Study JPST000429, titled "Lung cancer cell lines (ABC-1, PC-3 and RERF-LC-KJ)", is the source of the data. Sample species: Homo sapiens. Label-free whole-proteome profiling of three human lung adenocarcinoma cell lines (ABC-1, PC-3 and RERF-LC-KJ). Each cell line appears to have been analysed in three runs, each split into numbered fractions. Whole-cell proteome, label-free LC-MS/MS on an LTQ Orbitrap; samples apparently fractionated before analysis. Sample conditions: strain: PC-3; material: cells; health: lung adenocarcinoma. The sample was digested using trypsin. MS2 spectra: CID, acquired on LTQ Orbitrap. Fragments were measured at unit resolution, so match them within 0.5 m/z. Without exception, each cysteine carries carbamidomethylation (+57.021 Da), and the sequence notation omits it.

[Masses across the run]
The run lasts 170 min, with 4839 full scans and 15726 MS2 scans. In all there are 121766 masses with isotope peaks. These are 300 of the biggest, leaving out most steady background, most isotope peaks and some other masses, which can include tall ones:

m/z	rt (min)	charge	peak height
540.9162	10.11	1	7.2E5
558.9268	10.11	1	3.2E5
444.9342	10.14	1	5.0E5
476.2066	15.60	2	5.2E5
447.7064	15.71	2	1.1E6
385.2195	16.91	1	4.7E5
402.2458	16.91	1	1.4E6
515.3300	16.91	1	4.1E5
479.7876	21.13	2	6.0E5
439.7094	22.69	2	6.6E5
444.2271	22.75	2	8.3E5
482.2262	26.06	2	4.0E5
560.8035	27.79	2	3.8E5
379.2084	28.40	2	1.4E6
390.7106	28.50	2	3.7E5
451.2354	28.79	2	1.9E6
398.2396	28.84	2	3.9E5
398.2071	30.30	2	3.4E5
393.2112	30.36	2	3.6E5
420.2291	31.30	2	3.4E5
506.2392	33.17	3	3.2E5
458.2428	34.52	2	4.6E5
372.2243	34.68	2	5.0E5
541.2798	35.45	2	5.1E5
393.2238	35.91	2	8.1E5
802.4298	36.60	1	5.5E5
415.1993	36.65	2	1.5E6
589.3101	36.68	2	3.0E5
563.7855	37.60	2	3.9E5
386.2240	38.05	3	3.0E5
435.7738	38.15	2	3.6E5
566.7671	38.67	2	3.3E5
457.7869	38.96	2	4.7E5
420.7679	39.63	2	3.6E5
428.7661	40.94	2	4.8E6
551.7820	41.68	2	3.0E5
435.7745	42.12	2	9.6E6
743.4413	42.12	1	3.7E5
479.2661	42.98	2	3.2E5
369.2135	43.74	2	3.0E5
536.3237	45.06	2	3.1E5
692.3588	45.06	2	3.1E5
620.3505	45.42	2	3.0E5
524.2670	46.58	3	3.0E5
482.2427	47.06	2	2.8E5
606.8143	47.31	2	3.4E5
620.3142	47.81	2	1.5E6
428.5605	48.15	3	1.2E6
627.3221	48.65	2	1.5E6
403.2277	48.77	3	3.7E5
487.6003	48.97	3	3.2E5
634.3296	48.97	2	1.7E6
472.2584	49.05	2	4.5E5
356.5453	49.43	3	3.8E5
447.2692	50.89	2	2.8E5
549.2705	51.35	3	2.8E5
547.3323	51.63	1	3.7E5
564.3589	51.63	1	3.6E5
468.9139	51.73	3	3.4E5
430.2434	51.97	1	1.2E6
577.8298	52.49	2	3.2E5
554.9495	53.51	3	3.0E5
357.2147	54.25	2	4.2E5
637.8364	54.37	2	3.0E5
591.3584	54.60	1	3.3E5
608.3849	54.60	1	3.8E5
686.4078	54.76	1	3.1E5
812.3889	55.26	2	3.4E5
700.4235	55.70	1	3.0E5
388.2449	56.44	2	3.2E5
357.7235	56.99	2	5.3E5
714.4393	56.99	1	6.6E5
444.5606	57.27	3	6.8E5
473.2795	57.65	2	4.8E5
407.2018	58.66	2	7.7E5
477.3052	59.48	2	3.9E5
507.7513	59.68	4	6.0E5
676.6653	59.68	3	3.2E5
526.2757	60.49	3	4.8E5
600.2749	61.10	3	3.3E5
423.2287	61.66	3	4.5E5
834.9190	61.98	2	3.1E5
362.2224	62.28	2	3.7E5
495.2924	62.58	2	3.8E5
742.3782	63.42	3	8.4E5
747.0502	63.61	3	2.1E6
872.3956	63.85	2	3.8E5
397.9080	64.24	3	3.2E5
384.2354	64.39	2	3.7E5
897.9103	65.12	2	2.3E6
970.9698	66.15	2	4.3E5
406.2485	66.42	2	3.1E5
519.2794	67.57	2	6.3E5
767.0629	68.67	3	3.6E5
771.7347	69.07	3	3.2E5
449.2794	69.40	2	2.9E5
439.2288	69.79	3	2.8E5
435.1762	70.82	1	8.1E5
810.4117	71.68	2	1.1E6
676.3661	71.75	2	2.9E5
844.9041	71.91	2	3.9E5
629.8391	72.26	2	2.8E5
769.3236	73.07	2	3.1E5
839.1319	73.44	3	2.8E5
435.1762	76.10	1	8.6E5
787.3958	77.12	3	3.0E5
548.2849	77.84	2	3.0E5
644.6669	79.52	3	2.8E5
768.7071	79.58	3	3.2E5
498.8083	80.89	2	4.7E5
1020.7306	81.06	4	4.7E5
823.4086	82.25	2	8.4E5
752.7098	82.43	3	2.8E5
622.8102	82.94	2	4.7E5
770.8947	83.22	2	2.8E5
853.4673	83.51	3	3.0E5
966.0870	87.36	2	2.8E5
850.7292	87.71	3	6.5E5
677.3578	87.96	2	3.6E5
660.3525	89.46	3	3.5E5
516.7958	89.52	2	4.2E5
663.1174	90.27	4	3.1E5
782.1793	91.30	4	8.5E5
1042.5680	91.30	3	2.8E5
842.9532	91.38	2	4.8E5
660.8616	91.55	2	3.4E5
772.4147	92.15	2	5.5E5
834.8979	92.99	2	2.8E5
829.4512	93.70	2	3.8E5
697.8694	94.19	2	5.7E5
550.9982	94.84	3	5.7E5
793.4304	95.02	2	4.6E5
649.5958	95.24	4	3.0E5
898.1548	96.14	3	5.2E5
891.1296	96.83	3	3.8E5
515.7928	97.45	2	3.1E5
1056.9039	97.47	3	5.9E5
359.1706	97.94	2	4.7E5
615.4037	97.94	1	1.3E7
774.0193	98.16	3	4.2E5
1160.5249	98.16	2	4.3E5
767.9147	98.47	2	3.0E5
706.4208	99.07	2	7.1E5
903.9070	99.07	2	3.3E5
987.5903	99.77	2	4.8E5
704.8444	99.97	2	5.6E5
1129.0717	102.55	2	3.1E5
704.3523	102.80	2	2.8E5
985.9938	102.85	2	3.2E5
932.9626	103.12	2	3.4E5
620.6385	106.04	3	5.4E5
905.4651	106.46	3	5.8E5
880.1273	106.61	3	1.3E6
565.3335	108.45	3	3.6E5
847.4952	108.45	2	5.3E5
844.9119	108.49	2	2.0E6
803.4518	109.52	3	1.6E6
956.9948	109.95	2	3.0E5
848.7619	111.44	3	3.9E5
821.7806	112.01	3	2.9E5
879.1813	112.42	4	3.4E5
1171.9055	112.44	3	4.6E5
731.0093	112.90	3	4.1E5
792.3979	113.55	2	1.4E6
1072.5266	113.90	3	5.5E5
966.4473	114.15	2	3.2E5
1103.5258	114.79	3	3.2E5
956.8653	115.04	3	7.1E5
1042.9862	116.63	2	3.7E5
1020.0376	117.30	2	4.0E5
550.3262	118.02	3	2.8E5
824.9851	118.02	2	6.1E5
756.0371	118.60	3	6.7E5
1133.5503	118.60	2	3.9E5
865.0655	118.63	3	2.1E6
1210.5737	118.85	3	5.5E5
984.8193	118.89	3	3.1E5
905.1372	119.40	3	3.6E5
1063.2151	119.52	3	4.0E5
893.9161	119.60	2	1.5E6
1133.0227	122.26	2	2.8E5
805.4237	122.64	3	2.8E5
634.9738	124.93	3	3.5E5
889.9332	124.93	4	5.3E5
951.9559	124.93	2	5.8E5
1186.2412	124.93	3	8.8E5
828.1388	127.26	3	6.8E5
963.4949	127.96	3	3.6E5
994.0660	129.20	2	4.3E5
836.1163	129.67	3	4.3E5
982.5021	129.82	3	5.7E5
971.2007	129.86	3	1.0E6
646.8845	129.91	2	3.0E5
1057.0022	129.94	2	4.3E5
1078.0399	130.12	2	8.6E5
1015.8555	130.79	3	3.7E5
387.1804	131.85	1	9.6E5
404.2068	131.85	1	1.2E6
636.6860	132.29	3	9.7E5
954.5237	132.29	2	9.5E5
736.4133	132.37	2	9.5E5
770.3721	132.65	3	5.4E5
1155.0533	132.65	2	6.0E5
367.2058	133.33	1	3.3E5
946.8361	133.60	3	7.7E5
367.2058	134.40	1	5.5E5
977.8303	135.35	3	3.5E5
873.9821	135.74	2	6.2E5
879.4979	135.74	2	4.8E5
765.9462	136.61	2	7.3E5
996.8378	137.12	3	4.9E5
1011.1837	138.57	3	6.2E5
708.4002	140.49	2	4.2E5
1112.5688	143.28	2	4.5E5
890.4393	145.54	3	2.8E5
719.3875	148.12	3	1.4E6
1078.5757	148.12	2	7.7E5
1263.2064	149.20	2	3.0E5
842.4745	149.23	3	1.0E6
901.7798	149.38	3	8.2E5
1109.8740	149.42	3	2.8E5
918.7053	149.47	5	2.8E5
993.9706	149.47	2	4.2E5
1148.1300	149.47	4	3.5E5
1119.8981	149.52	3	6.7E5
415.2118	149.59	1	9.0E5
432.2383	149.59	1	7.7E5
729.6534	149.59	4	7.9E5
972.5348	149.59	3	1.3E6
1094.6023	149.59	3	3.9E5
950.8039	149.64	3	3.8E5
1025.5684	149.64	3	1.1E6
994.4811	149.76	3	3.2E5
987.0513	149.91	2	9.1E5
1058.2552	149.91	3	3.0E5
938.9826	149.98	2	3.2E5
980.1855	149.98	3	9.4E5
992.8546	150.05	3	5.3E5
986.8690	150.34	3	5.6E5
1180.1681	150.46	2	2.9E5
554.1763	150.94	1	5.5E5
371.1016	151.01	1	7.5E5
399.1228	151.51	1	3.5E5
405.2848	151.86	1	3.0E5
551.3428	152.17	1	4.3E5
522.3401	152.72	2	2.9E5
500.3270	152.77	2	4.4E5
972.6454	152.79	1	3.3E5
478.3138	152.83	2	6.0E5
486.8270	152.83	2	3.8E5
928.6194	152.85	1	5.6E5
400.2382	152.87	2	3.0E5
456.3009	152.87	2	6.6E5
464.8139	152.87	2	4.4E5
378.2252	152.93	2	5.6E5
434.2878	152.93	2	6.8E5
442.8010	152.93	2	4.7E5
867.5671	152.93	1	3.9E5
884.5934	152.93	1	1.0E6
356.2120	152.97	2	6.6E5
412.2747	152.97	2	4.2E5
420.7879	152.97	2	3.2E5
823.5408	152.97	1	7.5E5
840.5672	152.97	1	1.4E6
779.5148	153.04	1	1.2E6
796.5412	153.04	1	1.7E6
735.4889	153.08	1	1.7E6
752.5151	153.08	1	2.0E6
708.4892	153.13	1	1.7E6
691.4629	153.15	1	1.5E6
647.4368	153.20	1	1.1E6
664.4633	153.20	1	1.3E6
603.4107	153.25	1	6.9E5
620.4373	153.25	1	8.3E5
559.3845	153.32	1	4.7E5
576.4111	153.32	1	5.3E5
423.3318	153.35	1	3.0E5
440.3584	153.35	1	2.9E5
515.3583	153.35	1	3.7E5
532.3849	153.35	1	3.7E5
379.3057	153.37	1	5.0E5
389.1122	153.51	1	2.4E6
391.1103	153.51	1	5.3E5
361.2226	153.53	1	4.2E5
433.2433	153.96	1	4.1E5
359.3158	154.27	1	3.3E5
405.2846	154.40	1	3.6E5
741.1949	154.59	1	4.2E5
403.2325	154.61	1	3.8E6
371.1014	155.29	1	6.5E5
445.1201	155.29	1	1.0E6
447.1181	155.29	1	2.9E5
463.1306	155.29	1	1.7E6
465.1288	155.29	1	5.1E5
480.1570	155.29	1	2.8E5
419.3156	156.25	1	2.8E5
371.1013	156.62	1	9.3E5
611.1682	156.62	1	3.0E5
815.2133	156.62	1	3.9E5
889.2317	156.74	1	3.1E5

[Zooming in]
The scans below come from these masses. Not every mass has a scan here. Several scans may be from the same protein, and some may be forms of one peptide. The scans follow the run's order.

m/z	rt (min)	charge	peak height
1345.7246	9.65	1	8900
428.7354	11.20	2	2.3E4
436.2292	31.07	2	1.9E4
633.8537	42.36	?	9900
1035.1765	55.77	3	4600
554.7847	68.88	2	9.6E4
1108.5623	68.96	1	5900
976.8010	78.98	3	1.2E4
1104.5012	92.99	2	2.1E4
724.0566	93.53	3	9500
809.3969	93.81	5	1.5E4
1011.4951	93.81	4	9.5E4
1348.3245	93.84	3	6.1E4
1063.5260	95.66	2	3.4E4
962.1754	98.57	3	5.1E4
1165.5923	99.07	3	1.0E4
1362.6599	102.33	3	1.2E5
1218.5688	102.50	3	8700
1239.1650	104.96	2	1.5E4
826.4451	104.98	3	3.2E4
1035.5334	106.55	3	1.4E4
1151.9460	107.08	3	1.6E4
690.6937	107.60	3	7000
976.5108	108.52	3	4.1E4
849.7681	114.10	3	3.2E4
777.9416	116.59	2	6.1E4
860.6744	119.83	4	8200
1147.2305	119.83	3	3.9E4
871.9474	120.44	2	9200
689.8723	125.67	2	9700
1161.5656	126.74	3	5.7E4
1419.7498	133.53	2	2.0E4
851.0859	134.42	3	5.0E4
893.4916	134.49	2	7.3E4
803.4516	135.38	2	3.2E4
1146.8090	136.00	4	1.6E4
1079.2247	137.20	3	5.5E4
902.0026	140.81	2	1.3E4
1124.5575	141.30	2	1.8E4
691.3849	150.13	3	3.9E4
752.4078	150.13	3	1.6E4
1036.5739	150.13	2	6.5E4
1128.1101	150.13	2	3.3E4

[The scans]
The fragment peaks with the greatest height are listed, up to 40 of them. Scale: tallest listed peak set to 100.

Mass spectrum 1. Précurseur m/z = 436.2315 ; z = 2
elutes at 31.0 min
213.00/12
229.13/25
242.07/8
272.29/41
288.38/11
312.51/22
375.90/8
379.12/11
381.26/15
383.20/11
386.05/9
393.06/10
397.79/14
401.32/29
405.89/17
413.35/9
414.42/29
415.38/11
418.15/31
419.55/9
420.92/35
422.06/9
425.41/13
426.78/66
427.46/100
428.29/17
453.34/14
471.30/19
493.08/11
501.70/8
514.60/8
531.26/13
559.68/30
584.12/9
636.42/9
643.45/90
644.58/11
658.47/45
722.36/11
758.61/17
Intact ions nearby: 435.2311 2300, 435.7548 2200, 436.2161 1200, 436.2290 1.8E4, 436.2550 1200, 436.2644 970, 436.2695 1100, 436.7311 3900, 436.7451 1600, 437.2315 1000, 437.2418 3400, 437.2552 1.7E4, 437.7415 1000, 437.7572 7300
Interpreted peaks: b2+ (229.13), y2+ (272.29), y3+ (401.32), precursor-H2O++ (427.46), b4-H2O+ (453.34), b4+ (471.30), y4+ (514.60), y5+ (643.45), y5+ M+1 (644.58), y6+ (758.61)
First choice: IDELEPR (prob. 98%)
From: Neutral alpha-glucosidase AB (GANAB, Q14697)

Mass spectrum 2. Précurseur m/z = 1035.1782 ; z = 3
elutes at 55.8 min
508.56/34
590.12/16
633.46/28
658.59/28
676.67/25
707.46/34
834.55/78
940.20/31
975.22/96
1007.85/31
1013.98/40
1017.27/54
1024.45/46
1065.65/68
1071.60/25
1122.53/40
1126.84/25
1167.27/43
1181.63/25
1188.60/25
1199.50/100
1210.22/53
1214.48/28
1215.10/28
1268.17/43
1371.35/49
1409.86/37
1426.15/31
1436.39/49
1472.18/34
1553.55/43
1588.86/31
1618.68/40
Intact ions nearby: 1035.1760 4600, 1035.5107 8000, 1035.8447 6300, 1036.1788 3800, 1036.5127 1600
Interpreted peaks: b6+ (707.46), y8+ or b16++ (834.55), y27+++ (940.20), b9+ (975.22), y11+ (1122.53), b22-H2O++ (1126.84), y24++ (1199.50), b24++ (1214.48), b27++ (1371.35)
First choice: TGQEYKPGNPPAEIGQNISSNSSASILESK (prob. 60%)
From: Bifunctional glutamate/proline--tRNA ligase (EPRS1, P07814), if the peptide is right

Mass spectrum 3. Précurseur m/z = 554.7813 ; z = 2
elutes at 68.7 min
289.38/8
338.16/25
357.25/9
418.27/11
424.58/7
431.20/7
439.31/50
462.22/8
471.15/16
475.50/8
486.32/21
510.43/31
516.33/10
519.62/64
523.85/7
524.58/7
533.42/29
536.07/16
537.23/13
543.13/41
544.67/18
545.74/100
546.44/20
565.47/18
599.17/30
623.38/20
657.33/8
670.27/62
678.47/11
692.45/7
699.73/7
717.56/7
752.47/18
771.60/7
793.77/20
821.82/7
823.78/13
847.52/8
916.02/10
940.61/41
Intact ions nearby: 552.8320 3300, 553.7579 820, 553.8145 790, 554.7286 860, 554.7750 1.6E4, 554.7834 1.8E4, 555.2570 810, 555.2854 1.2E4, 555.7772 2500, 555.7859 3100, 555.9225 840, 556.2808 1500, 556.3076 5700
Interpreted peaks: y2+ (338.16), b3+ (357.25), y3+ (439.31), b4+ (486.32), y4+ (510.43), precursor-H2O++ (545.74), y5+ (623.38), b6+ (670.27), y6+ (752.47), b7+ (771.60)
First choice: (carb)-LEAEIATYR (prob. 90%)
From: Keratin, type I cytoskeletal 18 (KRT18, P05783) (or a close relative)

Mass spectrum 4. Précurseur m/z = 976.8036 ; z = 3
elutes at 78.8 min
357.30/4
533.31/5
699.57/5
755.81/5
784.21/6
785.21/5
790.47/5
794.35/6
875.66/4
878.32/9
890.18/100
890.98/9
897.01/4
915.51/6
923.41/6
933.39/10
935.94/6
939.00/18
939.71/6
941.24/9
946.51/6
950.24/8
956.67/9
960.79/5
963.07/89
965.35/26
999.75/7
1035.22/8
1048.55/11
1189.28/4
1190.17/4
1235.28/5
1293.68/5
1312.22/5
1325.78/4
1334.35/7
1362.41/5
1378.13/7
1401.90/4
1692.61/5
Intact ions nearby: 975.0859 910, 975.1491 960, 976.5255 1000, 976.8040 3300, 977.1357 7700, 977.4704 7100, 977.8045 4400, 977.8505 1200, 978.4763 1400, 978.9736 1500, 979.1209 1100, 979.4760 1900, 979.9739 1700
Interpreted peaks: a5+ (533.31), y7+ (878.32), y23+++ (890.18), y16-H2O++ or y24-NH3+++ (933.39), y24+++ (939.00), b16++ (941.24), y9+ (1048.55), b23++ (1312.22), y23++ (1334.35)
First choice: (carb)-AFPSDHYAIESQLQLHGLNIEESMR (prob. 30%)
From: Kynureninase (KYNU, Q16719), if the peptide is right

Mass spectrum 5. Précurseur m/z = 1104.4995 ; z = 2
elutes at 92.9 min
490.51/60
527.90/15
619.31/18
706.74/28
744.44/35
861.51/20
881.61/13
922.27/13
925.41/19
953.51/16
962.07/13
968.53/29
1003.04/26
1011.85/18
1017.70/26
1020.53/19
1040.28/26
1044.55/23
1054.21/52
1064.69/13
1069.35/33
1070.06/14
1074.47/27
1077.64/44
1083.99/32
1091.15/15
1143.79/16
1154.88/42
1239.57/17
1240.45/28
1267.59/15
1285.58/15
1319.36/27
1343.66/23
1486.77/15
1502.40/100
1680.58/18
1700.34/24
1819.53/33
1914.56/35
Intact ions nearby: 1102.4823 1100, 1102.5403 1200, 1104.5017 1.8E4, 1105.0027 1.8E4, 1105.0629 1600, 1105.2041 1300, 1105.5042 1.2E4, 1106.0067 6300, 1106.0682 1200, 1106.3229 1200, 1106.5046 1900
Interpreted peaks: y4+ (490.51), y5+ (619.31), b6-H2O+ (744.44), b7+ (925.41), y16++ (962.07), y8+ (968.53), b8+ (1054.21), y10+ (1154.88), b10+ (1240.45), b12+ (1502.40), y14+ (1680.58), b15+ (1819.53)
First choice: (carb)-IEIESFYEGEDFSETLTR (prob. 90%)
From: Endoplasmic reticulum chaperone BiP (HSPA5, P11021)

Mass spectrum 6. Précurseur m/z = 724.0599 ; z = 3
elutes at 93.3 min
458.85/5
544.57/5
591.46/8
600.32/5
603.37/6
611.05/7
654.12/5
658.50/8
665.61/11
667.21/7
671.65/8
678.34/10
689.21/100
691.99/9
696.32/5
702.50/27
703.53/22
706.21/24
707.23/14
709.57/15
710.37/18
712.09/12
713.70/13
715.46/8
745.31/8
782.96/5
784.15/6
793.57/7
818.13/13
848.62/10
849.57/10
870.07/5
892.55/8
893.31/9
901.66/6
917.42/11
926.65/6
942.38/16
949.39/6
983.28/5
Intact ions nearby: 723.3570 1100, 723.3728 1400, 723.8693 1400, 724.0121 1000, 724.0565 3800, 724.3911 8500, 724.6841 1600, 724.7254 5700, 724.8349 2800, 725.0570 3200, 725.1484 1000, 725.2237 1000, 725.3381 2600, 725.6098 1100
Interpreted peaks: none
First choice: unidentified

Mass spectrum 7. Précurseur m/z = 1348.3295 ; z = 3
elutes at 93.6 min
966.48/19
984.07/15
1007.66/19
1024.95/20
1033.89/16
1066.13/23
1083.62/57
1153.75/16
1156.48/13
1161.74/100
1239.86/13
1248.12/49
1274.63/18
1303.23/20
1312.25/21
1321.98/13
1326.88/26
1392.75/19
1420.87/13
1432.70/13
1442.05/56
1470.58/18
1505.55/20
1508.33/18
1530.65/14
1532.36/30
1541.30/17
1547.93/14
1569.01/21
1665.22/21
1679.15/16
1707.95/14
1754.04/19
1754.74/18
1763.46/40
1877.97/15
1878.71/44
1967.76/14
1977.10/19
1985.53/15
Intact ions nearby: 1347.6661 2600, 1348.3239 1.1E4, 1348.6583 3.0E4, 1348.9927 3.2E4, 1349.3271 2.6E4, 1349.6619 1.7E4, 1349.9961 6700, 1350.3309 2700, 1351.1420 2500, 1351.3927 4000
Interpreted peaks: b18++ (1083.62), y11+ (1161.74), y24++ (1248.12), y25-H2O++ (1303.23), y25++ (1312.25), b11+ (1420.87), y27++ or b25-H2O++ (1432.70), b25++ (1442.05), b26++ (1470.58), b27++ (1505.55), b28-H2O++ (1532.36), b28++ (1541.30), y15+ (1547.93), b32++ (1763.46), y18+ (1877.97), b34++ (1878.71), b16+ (1967.76), y19+ (1977.10)
First choice: EELDKYWSQQIEESTTVVTTQSAEVGAAETTLTELR (prob. 90%)
From: Keratin, type I cytoskeletal 18 (KRT18, P05783) (or a close relative)

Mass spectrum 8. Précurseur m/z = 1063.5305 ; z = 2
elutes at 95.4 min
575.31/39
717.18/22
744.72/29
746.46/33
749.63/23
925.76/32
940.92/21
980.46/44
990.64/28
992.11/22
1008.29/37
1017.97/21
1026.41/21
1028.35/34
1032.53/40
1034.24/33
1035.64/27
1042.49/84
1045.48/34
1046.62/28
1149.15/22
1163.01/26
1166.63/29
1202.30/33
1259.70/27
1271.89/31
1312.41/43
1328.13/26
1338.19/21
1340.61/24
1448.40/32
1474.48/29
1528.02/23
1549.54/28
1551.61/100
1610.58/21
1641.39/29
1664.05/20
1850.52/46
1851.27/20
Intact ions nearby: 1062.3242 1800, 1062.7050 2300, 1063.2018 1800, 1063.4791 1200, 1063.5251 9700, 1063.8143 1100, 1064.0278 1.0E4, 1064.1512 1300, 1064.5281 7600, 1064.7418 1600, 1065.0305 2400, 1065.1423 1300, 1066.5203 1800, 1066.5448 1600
Interpreted peaks: none
First choice: none found

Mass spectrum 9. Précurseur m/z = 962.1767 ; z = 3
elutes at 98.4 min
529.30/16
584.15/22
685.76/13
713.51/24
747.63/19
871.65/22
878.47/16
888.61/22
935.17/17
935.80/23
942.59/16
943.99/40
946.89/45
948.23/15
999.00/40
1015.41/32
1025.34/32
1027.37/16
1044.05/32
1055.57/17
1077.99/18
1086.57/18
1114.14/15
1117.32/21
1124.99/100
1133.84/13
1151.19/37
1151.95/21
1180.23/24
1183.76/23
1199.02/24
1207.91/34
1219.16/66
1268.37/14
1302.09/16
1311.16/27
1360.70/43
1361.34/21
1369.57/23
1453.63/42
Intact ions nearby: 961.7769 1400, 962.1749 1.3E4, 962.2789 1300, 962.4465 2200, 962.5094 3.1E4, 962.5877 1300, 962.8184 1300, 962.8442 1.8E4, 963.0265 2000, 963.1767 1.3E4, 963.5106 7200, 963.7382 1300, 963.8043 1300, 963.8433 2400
Interpreted peaks: b5+ (584.15), b6+ (713.51), b16++ (871.65), y8+ (888.61), b18++ (942.59), y18++ (943.99), b19++ (999.00), b20++ or y10-NH3+ (1055.57), y21++ (1086.57), y22++ (1151.19), b22++ (1183.76), y23++ (1207.91), b23++ (1219.16), b25-H2O++ (1311.16), b26-H2O++ (1360.70), b26++ (1369.57), b13+ (1453.63)
First choice: DELILEGNDIELVSNSAALIQQATTVK (prob. 60%)
From: Large ribosomal subunit protein uL6 (RPL9, P32969), if the peptide is right

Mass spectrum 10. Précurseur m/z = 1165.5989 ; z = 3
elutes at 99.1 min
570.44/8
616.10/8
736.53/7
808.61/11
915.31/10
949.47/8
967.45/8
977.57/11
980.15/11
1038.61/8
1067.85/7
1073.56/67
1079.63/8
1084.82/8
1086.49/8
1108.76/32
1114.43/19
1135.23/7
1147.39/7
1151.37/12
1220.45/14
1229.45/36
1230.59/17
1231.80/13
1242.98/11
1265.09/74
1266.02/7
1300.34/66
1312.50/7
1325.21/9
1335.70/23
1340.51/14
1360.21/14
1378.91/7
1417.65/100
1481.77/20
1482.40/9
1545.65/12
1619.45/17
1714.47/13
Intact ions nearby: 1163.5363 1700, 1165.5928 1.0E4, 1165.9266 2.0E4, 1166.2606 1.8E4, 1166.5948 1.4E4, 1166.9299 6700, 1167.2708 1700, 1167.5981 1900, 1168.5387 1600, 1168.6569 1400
Interpreted peaks: y11++ (616.10), y13++ (736.53), b8+ (967.45), y19++ (1073.56), y29+++ (1079.63), y20++ (1108.76), b10+ (1151.37), y22++ (1229.45), y23++ (1265.09), y24++ (1300.34), y25++ (1335.70), y12-H2O+ (1340.51), y26++ (1417.65), y27++ (1481.77), y28++ (1545.65)
First choice: EEFQQYAAALQAGMEIGWLKPVIGSQYPLEK (prob. 90%)
From: Quinone oxidoreductase (CRYZ, Q08257)

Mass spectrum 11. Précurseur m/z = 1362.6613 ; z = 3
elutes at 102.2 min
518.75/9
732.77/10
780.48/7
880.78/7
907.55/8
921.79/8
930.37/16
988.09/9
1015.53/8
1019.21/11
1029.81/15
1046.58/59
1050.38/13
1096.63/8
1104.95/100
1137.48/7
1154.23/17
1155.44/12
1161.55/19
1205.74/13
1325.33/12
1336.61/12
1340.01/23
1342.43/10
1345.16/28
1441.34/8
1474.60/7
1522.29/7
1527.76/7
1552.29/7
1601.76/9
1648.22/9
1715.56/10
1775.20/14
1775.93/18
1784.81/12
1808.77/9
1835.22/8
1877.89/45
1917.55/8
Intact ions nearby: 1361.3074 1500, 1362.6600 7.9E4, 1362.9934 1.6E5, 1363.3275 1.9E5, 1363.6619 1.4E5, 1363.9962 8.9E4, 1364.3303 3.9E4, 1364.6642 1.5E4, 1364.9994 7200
Interpreted peaks: b11++ or y6+ (732.77), y9-H2O+ (1015.53), y20-H2O++ (1029.81), b17-H2O++ (1046.58), y10+ or b18++ (1104.95), y11+ (1161.55), b9-NH3+ (1205.74), b32-H2O++ (1775.93), b32++ (1784.81), b14+ (1808.77), y18+ (1877.89)
First choice: (carb)-EELDKYWSQQIEESTTVVTTQSAEVGAAETTLTELR (prob. 30%)
From: Keratin, type I cytoskeletal 18 (KRT18, P05783) (or a close relative), if the peptide is right

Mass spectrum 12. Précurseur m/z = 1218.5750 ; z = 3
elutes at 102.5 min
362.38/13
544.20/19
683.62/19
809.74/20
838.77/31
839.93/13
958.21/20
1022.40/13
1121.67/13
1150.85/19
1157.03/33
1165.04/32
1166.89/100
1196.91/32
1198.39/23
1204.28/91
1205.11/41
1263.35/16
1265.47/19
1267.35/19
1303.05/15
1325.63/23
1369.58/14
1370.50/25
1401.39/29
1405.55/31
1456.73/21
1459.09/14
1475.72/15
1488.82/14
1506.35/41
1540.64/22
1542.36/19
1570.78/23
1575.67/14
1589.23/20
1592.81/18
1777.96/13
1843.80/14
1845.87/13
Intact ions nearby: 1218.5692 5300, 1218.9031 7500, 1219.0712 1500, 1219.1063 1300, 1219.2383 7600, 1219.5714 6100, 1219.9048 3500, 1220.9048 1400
Interpreted peaks: y4+ (544.20), y11++ (683.62), y6+ (838.77), y6+ M+1 (839.93), y17++ or y29-H2O+++ (1022.40), y9+ (1121.67), y20++ (1165.04), y33+++ (1166.89), b25++ (1267.35), b26++ (1303.05), b14+ (1325.63), y25++ (1369.58), y26++ (1405.55), y28++ (1506.35), b17-H2O+ (1592.81)
First choice: (carb)-ISSIQATTAAGSGHPTSCCSAAEIMAVLFFHTMR (prob. 30%)
From: Transketolase (TKT, P29401), if the peptide is right

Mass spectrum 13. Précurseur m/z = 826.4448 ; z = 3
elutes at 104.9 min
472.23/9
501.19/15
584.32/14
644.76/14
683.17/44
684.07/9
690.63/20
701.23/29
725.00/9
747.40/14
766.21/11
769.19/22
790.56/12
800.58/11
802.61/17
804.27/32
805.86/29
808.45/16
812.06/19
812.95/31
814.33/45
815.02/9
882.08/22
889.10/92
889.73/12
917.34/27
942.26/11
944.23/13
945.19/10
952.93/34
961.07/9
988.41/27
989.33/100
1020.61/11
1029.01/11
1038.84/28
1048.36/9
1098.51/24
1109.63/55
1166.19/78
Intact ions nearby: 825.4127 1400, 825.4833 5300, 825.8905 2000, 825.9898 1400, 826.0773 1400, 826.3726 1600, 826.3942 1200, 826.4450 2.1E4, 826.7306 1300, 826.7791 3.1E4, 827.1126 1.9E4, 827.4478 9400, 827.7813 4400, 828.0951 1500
Interpreted peaks: b4+ (501.19), y13++ (690.63), b6+ (701.23), y16++ (804.27), b7+ (814.33), b17++ (882.08), y18++ (889.10), b18++ (917.34), b19++ (952.93), b20++ (988.41), y20++ (989.33), y21++ (1038.84), b11+ (1098.51), b22++ (1109.63), b23++ (1166.19)
First choice: (carb)-DDQVTVIGAGVTLHEALAAAELLK (prob. 85%)
From: Transketolase (TKT, P29401)

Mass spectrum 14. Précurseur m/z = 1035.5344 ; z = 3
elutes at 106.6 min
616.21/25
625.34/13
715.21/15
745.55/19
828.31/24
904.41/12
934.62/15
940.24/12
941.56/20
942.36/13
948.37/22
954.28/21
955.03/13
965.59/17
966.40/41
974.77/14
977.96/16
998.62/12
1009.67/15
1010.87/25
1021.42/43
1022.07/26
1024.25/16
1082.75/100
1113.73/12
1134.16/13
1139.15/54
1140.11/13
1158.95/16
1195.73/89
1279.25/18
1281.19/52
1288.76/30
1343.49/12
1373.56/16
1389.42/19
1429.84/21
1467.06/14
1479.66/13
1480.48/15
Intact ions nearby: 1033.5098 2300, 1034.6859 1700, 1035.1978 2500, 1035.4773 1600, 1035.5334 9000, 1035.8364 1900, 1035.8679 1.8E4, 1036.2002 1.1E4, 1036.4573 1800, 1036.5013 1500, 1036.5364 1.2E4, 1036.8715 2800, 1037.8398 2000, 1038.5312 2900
Interpreted peaks: b6+ (616.21), y6-NH3+ or y16+++ (625.34), b7+ (715.21), y13++ (745.55), b8+ (828.31), b17++ (940.24), b9+ (941.56), y17++ (965.59), y19++ (1082.75), y20++ (1139.15), y21++ (1195.73), y23++ (1281.19), b23++ (1288.76), y27++ (1467.06), b27++ (1479.66)
First choice: (carb)-EGDSIAVILFSGVHFYTGQHFNIPAITK (prob. 35%)
From: Kynureninase (KYNU, Q16719), if the peptide is right

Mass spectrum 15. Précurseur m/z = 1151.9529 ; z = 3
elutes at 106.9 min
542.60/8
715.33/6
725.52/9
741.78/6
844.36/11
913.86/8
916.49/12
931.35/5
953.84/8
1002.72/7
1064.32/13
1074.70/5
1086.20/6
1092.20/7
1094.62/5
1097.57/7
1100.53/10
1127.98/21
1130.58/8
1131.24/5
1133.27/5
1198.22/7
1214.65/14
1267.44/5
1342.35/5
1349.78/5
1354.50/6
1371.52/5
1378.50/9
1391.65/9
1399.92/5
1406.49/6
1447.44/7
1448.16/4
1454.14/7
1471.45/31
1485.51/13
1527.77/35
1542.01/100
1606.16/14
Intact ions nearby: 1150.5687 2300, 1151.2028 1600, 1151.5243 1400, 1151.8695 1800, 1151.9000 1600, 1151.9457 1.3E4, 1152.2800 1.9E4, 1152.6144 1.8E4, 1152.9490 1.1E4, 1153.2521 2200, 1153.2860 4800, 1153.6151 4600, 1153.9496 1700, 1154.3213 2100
Interpreted peaks: y5+ (542.60), y7-NH3+ or y13++ (725.52), y9+ (913.86), y17-H2O++ (931.35), b21++ (1214.65), y23++ (1267.44), b25-H2O++ (1391.65), y27++ (1471.45), b27++ (1485.51), y28++ (1527.77), b28++ (1542.01), b29++ (1606.16)
First choice: (carb)-IQDLPPVDLSLVNKDENAIYFLGNSLGLQPK (prob. 35%)
From: Kynureninase (KYNU, Q16719), if the peptide is right

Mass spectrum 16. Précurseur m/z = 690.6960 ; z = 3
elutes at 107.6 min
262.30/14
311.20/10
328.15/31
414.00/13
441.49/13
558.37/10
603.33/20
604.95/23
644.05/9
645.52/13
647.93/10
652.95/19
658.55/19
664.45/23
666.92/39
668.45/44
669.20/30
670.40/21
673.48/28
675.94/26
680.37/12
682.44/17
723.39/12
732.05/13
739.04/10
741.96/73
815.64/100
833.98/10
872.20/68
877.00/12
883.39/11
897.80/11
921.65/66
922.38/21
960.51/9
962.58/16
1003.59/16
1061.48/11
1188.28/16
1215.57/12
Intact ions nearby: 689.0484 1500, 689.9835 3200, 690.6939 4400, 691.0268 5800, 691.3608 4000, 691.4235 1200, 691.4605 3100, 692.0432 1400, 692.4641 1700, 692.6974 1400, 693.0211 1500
Interpreted peaks: b3-NH3+ (311.20), b3+ (328.15), y12++ (741.96), y13++ (815.64), y14++ (872.20), b15++ (897.80), y15++ (921.65), b16++ (962.58)
First choice: (carb)-GQVLFDLVCEHLNLLEK (prob. 35%)
From: Band 4.1-like protein 1 (EPB41L1, Q9H4G0), if the peptide is right

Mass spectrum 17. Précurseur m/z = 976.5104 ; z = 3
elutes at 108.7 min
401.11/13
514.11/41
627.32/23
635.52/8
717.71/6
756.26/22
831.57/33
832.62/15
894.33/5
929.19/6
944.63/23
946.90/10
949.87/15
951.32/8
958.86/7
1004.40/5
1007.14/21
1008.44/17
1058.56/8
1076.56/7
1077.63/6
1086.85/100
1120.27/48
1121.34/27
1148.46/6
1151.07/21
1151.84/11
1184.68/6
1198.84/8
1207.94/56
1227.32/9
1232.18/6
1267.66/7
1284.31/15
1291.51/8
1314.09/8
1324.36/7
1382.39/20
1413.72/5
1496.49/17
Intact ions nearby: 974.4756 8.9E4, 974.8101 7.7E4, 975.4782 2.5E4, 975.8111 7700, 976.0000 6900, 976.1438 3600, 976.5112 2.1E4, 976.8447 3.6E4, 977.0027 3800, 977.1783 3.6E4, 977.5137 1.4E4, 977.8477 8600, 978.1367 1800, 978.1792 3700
Interpreted peaks: b3+ (401.11), b4+ (514.11), b5+ (627.32), b6+ (756.26), y20++ (1058.56), y21++ (1086.85), y22++ (1151.07), y23++ (1207.94), b11+ (1284.31), b24++ (1291.51), b26-H2O++ (1382.39), y14-H2O+ (1413.72), b13+ (1496.49)
First choice: (carb)-DELILEGNDIELVSNSAALIQQATTVK (prob. 40%)
From: Large ribosomal subunit protein uL6 (RPL9, P32969), if the peptide is right

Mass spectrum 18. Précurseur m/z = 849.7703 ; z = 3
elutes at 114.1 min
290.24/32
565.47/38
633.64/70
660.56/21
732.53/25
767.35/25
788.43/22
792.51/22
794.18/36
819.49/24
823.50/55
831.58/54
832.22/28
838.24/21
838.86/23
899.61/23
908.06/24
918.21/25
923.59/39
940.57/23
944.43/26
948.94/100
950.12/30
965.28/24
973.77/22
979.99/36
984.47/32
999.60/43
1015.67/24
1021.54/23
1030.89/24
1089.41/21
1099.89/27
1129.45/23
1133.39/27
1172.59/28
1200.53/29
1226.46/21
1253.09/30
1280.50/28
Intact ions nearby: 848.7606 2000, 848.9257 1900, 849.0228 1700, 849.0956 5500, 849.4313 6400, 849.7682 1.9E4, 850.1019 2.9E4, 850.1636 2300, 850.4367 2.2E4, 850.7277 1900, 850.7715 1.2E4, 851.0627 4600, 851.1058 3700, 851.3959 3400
Interpreted peaks: y2+ (290.24), y5+ (633.64), b6+ (660.56), y6+ (732.53), b7+ (788.43), y14++ (794.18), y7+ (819.49), b17-H2O++ (899.61), y17++ (944.43), b18-H2O++ (948.94), y18++ (979.99), b19-H2O++ (999.60), b11+ (1172.59)
First choice: (carb)-FLTALAQDGVINEEALSVTELDR (prob. 35%)
From: Programmed cell death 6-interacting protein (PDCD6IP, Q8WUM4), if the peptide is right

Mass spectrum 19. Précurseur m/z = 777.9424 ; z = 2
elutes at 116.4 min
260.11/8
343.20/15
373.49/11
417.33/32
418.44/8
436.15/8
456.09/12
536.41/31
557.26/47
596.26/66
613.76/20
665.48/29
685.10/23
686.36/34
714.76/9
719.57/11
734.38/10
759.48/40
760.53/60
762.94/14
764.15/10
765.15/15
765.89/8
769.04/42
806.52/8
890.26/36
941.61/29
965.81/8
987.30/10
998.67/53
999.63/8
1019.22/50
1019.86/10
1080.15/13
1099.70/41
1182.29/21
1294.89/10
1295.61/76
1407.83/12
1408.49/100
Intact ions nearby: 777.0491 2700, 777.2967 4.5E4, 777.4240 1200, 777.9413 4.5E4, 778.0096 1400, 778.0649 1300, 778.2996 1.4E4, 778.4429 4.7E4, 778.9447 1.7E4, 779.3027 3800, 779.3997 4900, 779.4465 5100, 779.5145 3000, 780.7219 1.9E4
Interpreted peaks: none
First choice: no confident match

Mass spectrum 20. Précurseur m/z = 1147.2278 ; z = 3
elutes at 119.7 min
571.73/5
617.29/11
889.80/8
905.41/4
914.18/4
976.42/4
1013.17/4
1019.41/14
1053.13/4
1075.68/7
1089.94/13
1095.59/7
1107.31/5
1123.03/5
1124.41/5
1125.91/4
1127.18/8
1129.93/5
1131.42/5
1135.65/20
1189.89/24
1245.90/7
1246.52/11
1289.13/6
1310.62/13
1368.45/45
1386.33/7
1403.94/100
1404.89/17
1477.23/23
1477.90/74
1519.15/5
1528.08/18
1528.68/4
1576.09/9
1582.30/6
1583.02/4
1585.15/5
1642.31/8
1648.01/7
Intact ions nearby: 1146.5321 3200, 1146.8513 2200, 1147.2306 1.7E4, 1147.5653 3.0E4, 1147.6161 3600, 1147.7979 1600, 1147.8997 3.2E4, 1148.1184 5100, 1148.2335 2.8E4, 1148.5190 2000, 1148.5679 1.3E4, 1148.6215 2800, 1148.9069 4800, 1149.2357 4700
Interpreted peaks: y17++ (1019.41), y18++ (1075.68), y20++ (1189.89), y21++ (1246.52), y22++ (1310.62), y23++ (1368.45), y24++ (1403.94), y25++ (1477.23), y26++ (1528.08), y27-H2O++ or y27-NH3++ (1576.09), y27++ (1585.15), y28++ (1642.31)
First choice: GVDNTFADELVELSTALEHQEYITFLEDLK (prob. 90%)
From: Complement component 1 Q subcomponent-binding protein, mitochondrial (C1QBP, Q07021)

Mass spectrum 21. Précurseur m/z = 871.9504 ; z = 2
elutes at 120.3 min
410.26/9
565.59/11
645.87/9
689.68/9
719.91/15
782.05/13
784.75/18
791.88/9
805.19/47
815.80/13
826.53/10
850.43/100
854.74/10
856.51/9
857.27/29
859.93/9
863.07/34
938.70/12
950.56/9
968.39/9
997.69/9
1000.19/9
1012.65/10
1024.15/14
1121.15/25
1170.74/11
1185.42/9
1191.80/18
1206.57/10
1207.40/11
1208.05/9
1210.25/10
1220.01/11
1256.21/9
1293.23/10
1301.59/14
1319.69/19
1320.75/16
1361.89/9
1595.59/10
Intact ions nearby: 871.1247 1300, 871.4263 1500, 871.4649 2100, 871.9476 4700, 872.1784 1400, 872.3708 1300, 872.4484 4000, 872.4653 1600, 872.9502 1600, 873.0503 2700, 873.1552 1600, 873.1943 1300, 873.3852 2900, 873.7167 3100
Interpreted peaks: b9++ (565.59), y10++ (645.87), y6+ (826.53), precursor-H2O++ (863.07), y9+ (1191.80)
First choice: (carb)-FDFVHDLVLYLYR (prob. 35%)
From: Clathrin heavy chain 1 (CLTC, Q00610), if the peptide is right

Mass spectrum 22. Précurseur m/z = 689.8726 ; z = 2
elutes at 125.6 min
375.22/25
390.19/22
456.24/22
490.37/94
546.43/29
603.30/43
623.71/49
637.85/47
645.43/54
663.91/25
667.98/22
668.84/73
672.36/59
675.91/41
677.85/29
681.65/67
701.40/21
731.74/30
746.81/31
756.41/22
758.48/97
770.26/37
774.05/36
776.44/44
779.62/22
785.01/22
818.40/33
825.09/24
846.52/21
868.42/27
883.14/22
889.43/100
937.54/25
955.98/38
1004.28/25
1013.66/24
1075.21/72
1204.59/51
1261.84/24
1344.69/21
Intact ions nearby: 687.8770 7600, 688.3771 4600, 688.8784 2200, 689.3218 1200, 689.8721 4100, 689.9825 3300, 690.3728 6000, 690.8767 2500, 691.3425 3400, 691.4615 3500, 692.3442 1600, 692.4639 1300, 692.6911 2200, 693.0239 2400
Interpreted peaks: y3+ (375.22), y4+ (490.37), b4+ (546.43), b5+ (645.43), b6+ (758.48), b7+ (889.43), b10+ (1204.59)
First choice: (carb)-YLLLVLMDAER (prob. 85%)
From: Signal recognition particle subunit SRP68 (SRP68, Q9UHB9)

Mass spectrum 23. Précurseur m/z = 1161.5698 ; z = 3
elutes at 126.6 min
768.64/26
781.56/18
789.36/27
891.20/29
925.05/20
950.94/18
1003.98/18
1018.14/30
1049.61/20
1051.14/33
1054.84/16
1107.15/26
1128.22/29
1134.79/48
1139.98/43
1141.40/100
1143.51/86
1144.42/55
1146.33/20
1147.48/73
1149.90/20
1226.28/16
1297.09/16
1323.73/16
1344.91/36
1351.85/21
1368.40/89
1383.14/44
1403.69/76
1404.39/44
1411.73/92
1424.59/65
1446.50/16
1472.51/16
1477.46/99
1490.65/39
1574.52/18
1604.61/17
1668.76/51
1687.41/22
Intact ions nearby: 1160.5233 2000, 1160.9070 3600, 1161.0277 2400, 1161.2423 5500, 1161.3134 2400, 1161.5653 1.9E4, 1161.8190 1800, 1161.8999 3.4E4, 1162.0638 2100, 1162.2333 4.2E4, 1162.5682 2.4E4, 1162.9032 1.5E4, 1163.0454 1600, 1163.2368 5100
Interpreted peaks: y12++ (768.64), y15++ (925.05), b20++ (1107.15), y19++ (1139.98), y9+ (1141.40), y23++ (1368.40), y24++ (1403.69), b13+ (1446.50), y25++ (1477.46), b26++ (1490.65), b29++ (1668.76)
First choice: (carb)-GVDNTFADELVELSTALEHQEYITFLEDLK (prob. 35%)
From: Complement component 1 Q subcomponent-binding protein, mitochondrial (C1QBP, Q07021), if the peptide is right

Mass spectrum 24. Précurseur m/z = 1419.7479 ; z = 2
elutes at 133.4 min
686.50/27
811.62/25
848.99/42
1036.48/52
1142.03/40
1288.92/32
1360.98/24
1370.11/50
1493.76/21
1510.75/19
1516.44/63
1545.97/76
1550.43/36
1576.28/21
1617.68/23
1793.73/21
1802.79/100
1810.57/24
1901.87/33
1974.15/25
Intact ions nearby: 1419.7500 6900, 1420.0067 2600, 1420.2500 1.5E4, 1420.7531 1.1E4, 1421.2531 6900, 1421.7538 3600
Interpreted peaks: b10+ (1036.48), y11+ (1288.92), y25-H2O++ (1360.98), y25++ (1370.11), b14+ (1493.76), y14+ (1545.97), b15+ (1550.43), b17-NH3+ (1793.73), y16+ (1802.79), b17+ (1810.57), y17+ (1901.87)
First choice: (carb)-GHAAPILYAVWAEAGFLAEAELLNLR (prob. 30%)
From: Transketolase (TKT, P29401), if the peptide is right

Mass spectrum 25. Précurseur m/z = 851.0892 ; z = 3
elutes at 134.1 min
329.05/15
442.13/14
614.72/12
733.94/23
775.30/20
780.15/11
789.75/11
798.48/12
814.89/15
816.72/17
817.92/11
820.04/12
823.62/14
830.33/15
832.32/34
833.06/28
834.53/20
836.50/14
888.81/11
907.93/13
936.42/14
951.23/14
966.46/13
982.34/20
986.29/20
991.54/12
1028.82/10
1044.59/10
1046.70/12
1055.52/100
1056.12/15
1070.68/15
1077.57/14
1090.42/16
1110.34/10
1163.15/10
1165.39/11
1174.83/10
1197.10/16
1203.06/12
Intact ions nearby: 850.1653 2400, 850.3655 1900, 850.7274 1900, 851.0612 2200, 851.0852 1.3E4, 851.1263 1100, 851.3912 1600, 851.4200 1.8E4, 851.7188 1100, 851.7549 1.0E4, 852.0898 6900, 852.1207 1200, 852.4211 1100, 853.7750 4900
Interpreted peaks: b3+ (329.05), b4+ (442.13), b6+ or y15++ (775.30), b14++ (830.33), y16++ (832.32), y17++ (888.81), y18++ (982.34), y10+ (991.54), y19++ (1055.52), b21++ (1174.83), y22++ (1197.10), b22++ (1203.06)
First choice: (carb)-DLGIFWLNAAETWVDISSNTAGK (prob. 40%)
From: Neutral alpha-glucosidase AB (GANAB, Q14697), if the peptide is right

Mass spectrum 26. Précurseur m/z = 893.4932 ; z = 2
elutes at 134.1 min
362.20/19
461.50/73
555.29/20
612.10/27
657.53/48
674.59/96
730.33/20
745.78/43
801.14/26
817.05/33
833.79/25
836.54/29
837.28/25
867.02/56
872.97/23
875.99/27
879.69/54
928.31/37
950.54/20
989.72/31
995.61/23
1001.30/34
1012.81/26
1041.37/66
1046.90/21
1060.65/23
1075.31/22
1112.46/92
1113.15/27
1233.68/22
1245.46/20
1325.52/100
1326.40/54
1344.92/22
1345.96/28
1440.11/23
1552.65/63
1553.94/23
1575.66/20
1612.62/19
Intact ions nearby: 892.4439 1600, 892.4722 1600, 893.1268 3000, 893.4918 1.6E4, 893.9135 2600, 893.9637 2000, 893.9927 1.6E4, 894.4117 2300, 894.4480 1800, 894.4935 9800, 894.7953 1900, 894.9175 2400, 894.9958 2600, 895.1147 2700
Interpreted peaks: b5+ (555.29), b8+ (928.31), y9+ (989.72), b9+ (1041.37), b10+ (1112.46), b12+ (1325.52), b12+ M+1 (1326.40), y12+ (1344.92), b14+ (1552.65)
First choice: (carb)-GIDIIIEMLANVNLSK (prob. 90%)
From: Quinone oxidoreductase (CRYZ, Q08257)

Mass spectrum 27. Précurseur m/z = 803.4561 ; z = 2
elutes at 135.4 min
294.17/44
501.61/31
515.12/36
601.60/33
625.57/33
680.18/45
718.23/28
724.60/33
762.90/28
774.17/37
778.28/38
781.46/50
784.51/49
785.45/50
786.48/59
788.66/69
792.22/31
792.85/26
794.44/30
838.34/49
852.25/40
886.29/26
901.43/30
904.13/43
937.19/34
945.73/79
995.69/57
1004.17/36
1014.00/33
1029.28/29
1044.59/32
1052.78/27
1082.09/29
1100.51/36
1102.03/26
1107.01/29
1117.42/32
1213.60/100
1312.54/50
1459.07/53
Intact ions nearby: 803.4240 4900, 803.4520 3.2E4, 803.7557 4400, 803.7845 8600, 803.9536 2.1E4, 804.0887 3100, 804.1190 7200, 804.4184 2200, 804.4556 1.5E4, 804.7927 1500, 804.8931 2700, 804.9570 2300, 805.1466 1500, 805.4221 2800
Interpreted peaks: y2+ (294.17), y6+ (724.60), precursor-H2O++ (794.44), y8+ (852.25), b9+ (1029.28), b10+ (1100.51), b11+ (1213.60), b12+ (1312.54)
First choice: (carb)-VIQQLEGAFALVFK (prob. 85%)
From: Glutamine--fructose-6-phosphate aminotransferase [isomerizing] 1 (GFPT1, Q06210) (or a close relative)

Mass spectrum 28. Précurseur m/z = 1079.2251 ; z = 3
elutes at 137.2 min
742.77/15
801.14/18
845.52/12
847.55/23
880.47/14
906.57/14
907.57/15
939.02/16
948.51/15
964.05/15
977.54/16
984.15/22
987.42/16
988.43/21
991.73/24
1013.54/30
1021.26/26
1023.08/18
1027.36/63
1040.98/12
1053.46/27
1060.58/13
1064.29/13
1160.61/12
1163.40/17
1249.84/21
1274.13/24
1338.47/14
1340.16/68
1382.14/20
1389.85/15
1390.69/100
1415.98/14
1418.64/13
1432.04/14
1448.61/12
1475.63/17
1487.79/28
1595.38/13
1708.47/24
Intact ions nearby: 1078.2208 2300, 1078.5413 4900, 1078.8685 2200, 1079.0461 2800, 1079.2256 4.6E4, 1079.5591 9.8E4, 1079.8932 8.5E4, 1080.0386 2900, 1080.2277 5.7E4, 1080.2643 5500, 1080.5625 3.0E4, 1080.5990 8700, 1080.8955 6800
Interpreted peaks: b7+ (801.14), b8+ (948.51), y10+ (1013.54), b18-H2O++ (1053.46), y24++ (1340.16), y25++ (1390.69), b12+ (1448.61), y27++ (1475.63), b27-H2O++ (1487.79)
First choice: (carb)-LEGLTDEFEELEFLSTINVGLTSIANLPK (prob. 40%)
From: Acidic leucine-rich nuclear phosphoprotein 32 family member A (ANP32A, P39687), if the peptide is right

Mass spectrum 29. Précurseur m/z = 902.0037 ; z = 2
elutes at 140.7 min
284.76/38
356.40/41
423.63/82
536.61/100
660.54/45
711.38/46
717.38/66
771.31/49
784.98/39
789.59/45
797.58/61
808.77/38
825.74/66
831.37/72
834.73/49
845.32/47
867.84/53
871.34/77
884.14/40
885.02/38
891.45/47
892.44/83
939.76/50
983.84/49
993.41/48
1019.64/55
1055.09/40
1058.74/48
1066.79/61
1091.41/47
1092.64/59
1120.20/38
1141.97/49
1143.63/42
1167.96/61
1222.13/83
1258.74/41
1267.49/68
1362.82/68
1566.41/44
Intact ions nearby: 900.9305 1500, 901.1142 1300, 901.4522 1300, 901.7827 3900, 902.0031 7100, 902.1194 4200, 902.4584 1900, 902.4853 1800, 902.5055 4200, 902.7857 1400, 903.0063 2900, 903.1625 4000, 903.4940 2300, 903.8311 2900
Interpreted peaks: b3+ (356.40), y3+ (423.63), y4+ (536.61), b8+ (939.76), y9+ (1092.64), y10+ (1222.13)
First choice: (carb)-LQAILEDIQVTLFTR (prob. 80%)
From: Bifunctional glutamate/proline--tRNA ligase (EPRS1, P07814), if the peptide is right

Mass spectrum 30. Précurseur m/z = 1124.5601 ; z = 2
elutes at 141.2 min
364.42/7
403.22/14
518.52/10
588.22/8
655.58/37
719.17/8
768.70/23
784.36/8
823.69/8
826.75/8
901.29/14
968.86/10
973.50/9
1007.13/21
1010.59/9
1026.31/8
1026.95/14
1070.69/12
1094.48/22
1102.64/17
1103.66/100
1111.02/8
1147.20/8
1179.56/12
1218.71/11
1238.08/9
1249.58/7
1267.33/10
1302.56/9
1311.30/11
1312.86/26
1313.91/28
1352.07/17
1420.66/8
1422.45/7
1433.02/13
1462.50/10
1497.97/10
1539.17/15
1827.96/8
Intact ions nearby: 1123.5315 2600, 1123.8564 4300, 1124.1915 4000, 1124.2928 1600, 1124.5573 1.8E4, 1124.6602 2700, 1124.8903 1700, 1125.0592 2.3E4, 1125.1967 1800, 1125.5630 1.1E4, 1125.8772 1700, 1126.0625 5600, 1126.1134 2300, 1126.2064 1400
Interpreted peaks: b3+ (403.22), y4+ (518.52), y5+ (655.58), y6+ (768.70), y8+ (968.86), b10-H2O+ (1102.64), b10-NH3+ (1103.66), y11+ (1312.86), y16-H2O+ (1827.96)
First choice: (carb)-FLVMASEDALCTVLHLTER (prob. 35%)
From: Stalled ribosome sensor GCN1 (GCN1, Q92616), if the peptide is right

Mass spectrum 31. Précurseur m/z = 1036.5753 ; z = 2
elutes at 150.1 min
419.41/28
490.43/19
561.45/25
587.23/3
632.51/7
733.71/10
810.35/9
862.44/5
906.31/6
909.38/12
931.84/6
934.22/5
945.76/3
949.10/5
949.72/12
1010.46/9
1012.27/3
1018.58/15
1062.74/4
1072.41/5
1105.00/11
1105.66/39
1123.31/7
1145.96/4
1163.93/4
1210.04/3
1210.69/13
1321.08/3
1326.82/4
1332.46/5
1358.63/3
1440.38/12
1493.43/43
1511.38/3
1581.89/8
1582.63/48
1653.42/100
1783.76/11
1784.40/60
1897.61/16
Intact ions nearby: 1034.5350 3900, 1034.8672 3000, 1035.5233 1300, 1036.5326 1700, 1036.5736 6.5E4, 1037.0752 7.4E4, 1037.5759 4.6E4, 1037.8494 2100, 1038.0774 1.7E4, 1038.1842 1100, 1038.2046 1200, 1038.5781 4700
Interpreted peaks: y3+ (419.41), y4+ (490.43), y5+ (561.45), b7+ (810.35), y8+ (862.44), b8+ (909.38), b9+ (1010.46), y10+ (1062.74), b10-H2O+ (1105.66), b11+ (1210.69), y13-NH3+ (1358.63), b15+ (1582.63)
First choice: (carb)-QLALEVIVTLSETAAAMLR (prob. 90%)
From: Importin-5 (IPO5, O00410)

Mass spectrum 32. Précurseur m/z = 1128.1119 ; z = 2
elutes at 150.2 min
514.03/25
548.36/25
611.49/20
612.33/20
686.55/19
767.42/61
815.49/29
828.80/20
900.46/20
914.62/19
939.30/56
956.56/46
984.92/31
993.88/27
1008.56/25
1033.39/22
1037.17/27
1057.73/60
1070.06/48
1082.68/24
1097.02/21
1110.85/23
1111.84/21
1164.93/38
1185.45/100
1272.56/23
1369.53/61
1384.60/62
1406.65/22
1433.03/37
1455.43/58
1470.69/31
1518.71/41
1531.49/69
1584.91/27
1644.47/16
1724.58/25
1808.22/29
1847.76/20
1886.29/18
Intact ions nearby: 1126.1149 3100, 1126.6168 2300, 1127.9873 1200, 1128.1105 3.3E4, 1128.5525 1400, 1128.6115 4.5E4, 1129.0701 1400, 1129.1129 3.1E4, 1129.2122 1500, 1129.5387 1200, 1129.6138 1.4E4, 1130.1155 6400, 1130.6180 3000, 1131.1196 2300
Interpreted peaks: b4+ (514.03), b7-H2O+ (767.42), b9-H2O+ (939.30), y17++ (993.88), y8+ (1057.73), y9+ (1185.45), y11+ (1369.53), b12+ (1384.60), y12+ (1470.69), b13+ (1531.49)
First choice: (carb)-IIMIGTLTALQWFIYDSVK (prob. 85%)
From: Solute carrier family 25 member 3 (SLC25A3, Q00325)

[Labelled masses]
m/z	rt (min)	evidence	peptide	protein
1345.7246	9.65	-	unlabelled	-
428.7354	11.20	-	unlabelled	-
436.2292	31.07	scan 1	IDELEPR	GANAB
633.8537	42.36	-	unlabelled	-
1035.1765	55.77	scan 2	TGQEYKPGNPPAEIGQNISSNSSASILESK (uncertain)	EPRS1, if the peptide is right
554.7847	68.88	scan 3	(carb)-LEAEIATYR	KRT18 (or a close relative)
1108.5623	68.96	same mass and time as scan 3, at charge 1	(carb)-LEAEIATYR	KRT18 (or a close relative)
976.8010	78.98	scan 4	(carb)-AFPSDHYAIESQLQLHGLNIEESMR (only a guess)	KYNU, if the peptide is right
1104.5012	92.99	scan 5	(carb)-IEIESFYEGEDFSETLTR	HSPA5
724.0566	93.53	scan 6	unlabelled	-
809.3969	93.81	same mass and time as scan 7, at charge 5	EELDKYWSQQIEESTTVVTTQSAEVGAAETTLTELR	KRT18 (or a close relative)
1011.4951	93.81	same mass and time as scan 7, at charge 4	EELDKYWSQQIEESTTVVTTQSAEVGAAETTLTELR	KRT18 (or a close relative)
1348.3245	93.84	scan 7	EELDKYWSQQIEESTTVVTTQSAEVGAAETTLTELR	KRT18 (or a close relative)
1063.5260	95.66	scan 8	unlabelled	-
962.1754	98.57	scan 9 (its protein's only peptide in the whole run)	DELILEGNDIELVSNSAALIQQATTVK (uncertain)	RPL9, if the peptide is right (rests on one peptide)
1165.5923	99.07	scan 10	EEFQQYAAALQAGMEIGWLKPVIGSQYPLEK	CRYZ
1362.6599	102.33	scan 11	(carb)-EELDKYWSQQIEESTTVVTTQSAEVGAAETTLTELR (only a guess)	KRT18 (or a close relative), if the peptide is right
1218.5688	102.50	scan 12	(carb)-ISSIQATTAAGSGHPTSCCSAAEIMAVLFFHTMR (only a guess)	TKT, if the peptide is right
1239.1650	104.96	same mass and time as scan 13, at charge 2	(carb)-DDQVTVIGAGVTLHEALAAAELLK	TKT
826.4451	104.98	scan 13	(carb)-DDQVTVIGAGVTLHEALAAAELLK	TKT
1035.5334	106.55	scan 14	(carb)-EGDSIAVILFSGVHFYTGQHFNIPAITK (only a guess)	KYNU, if the peptide is right
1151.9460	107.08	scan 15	(carb)-IQDLPPVDLSLVNKDENAIYFLGNSLGLQPK (only a guess)	KYNU, if the peptide is right
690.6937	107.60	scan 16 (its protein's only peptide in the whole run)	(carb)-GQVLFDLVCEHLNLLEK (only a guess)	EPB41L1, if the peptide is right (rests on one peptide)
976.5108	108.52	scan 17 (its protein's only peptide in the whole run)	(carb)-DELILEGNDIELVSNSAALIQQATTVK (only a guess)	RPL9, if the peptide is right (rests on one peptide)
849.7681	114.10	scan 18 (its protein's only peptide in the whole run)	(carb)-FLTALAQDGVINEEALSVTELDR (only a guess)	PDCD6IP, if the peptide is right (rests on one peptide)
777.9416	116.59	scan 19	unlabelled	-
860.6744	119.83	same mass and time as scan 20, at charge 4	GVDNTFADELVELSTALEHQEYITFLEDLK	C1QBP
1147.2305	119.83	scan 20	GVDNTFADELVELSTALEHQEYITFLEDLK	C1QBP
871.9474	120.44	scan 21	(carb)-FDFVHDLVLYLYR (only a guess)	CLTC, if the peptide is right
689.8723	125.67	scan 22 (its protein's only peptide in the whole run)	(carb)-YLLLVLMDAER	SRP68 (rests on one peptide)
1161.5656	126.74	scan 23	(carb)-GVDNTFADELVELSTALEHQEYITFLEDLK (only a guess)	C1QBP, if the peptide is right
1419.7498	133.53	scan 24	(carb)-GHAAPILYAVWAEAGFLAEAELLNLR (only a guess)	TKT, if the peptide is right
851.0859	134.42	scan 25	(carb)-DLGIFWLNAAETWVDISSNTAGK (only a guess)	GANAB, if the peptide is right
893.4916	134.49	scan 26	(carb)-GIDIIIEMLANVNLSK	CRYZ
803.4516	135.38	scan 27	(carb)-VIQQLEGAFALVFK	GFPT1 (or a close relative)
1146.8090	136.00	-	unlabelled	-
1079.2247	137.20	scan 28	(carb)-LEGLTDEFEELEFLSTINVGLTSIANLPK (only a guess)	ANP32A, if the peptide is right
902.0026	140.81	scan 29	(carb)-LQAILEDIQVTLFTR (uncertain)	EPRS1, if the peptide is right
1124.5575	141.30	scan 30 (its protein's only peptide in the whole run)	(carb)-FLVMASEDALCTVLHLTER (only a guess)	GCN1, if the peptide is right (rests on one peptide)
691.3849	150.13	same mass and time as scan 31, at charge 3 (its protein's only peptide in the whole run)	(carb)-QLALEVIVTLSETAAAMLR	IPO5 (rests on one peptide)
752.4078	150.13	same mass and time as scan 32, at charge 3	(carb)-IIMIGTLTALQWFIYDSVK	SLC25A3
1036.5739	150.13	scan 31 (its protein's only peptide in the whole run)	(carb)-QLALEVIVTLSETAAAMLR	IPO5 (rests on one peptide)
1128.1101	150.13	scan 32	(carb)-IIMIGTLTALQWFIYDSVK	SLC25A3

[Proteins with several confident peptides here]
- Scans 3 and 7: 2 peptides of Keratin, type I cytoskeletal 18 (KRT18, P05783). These scans cover residues 265-300 and 373-381 of its 430 residues. Scan 11 may belong here too.
- Scans 10 and 26: 2 peptides of Quinone oxidoreductase (CRYZ, Q08257). These scans cover residues 217-232 and 277-307 of its 329 residues.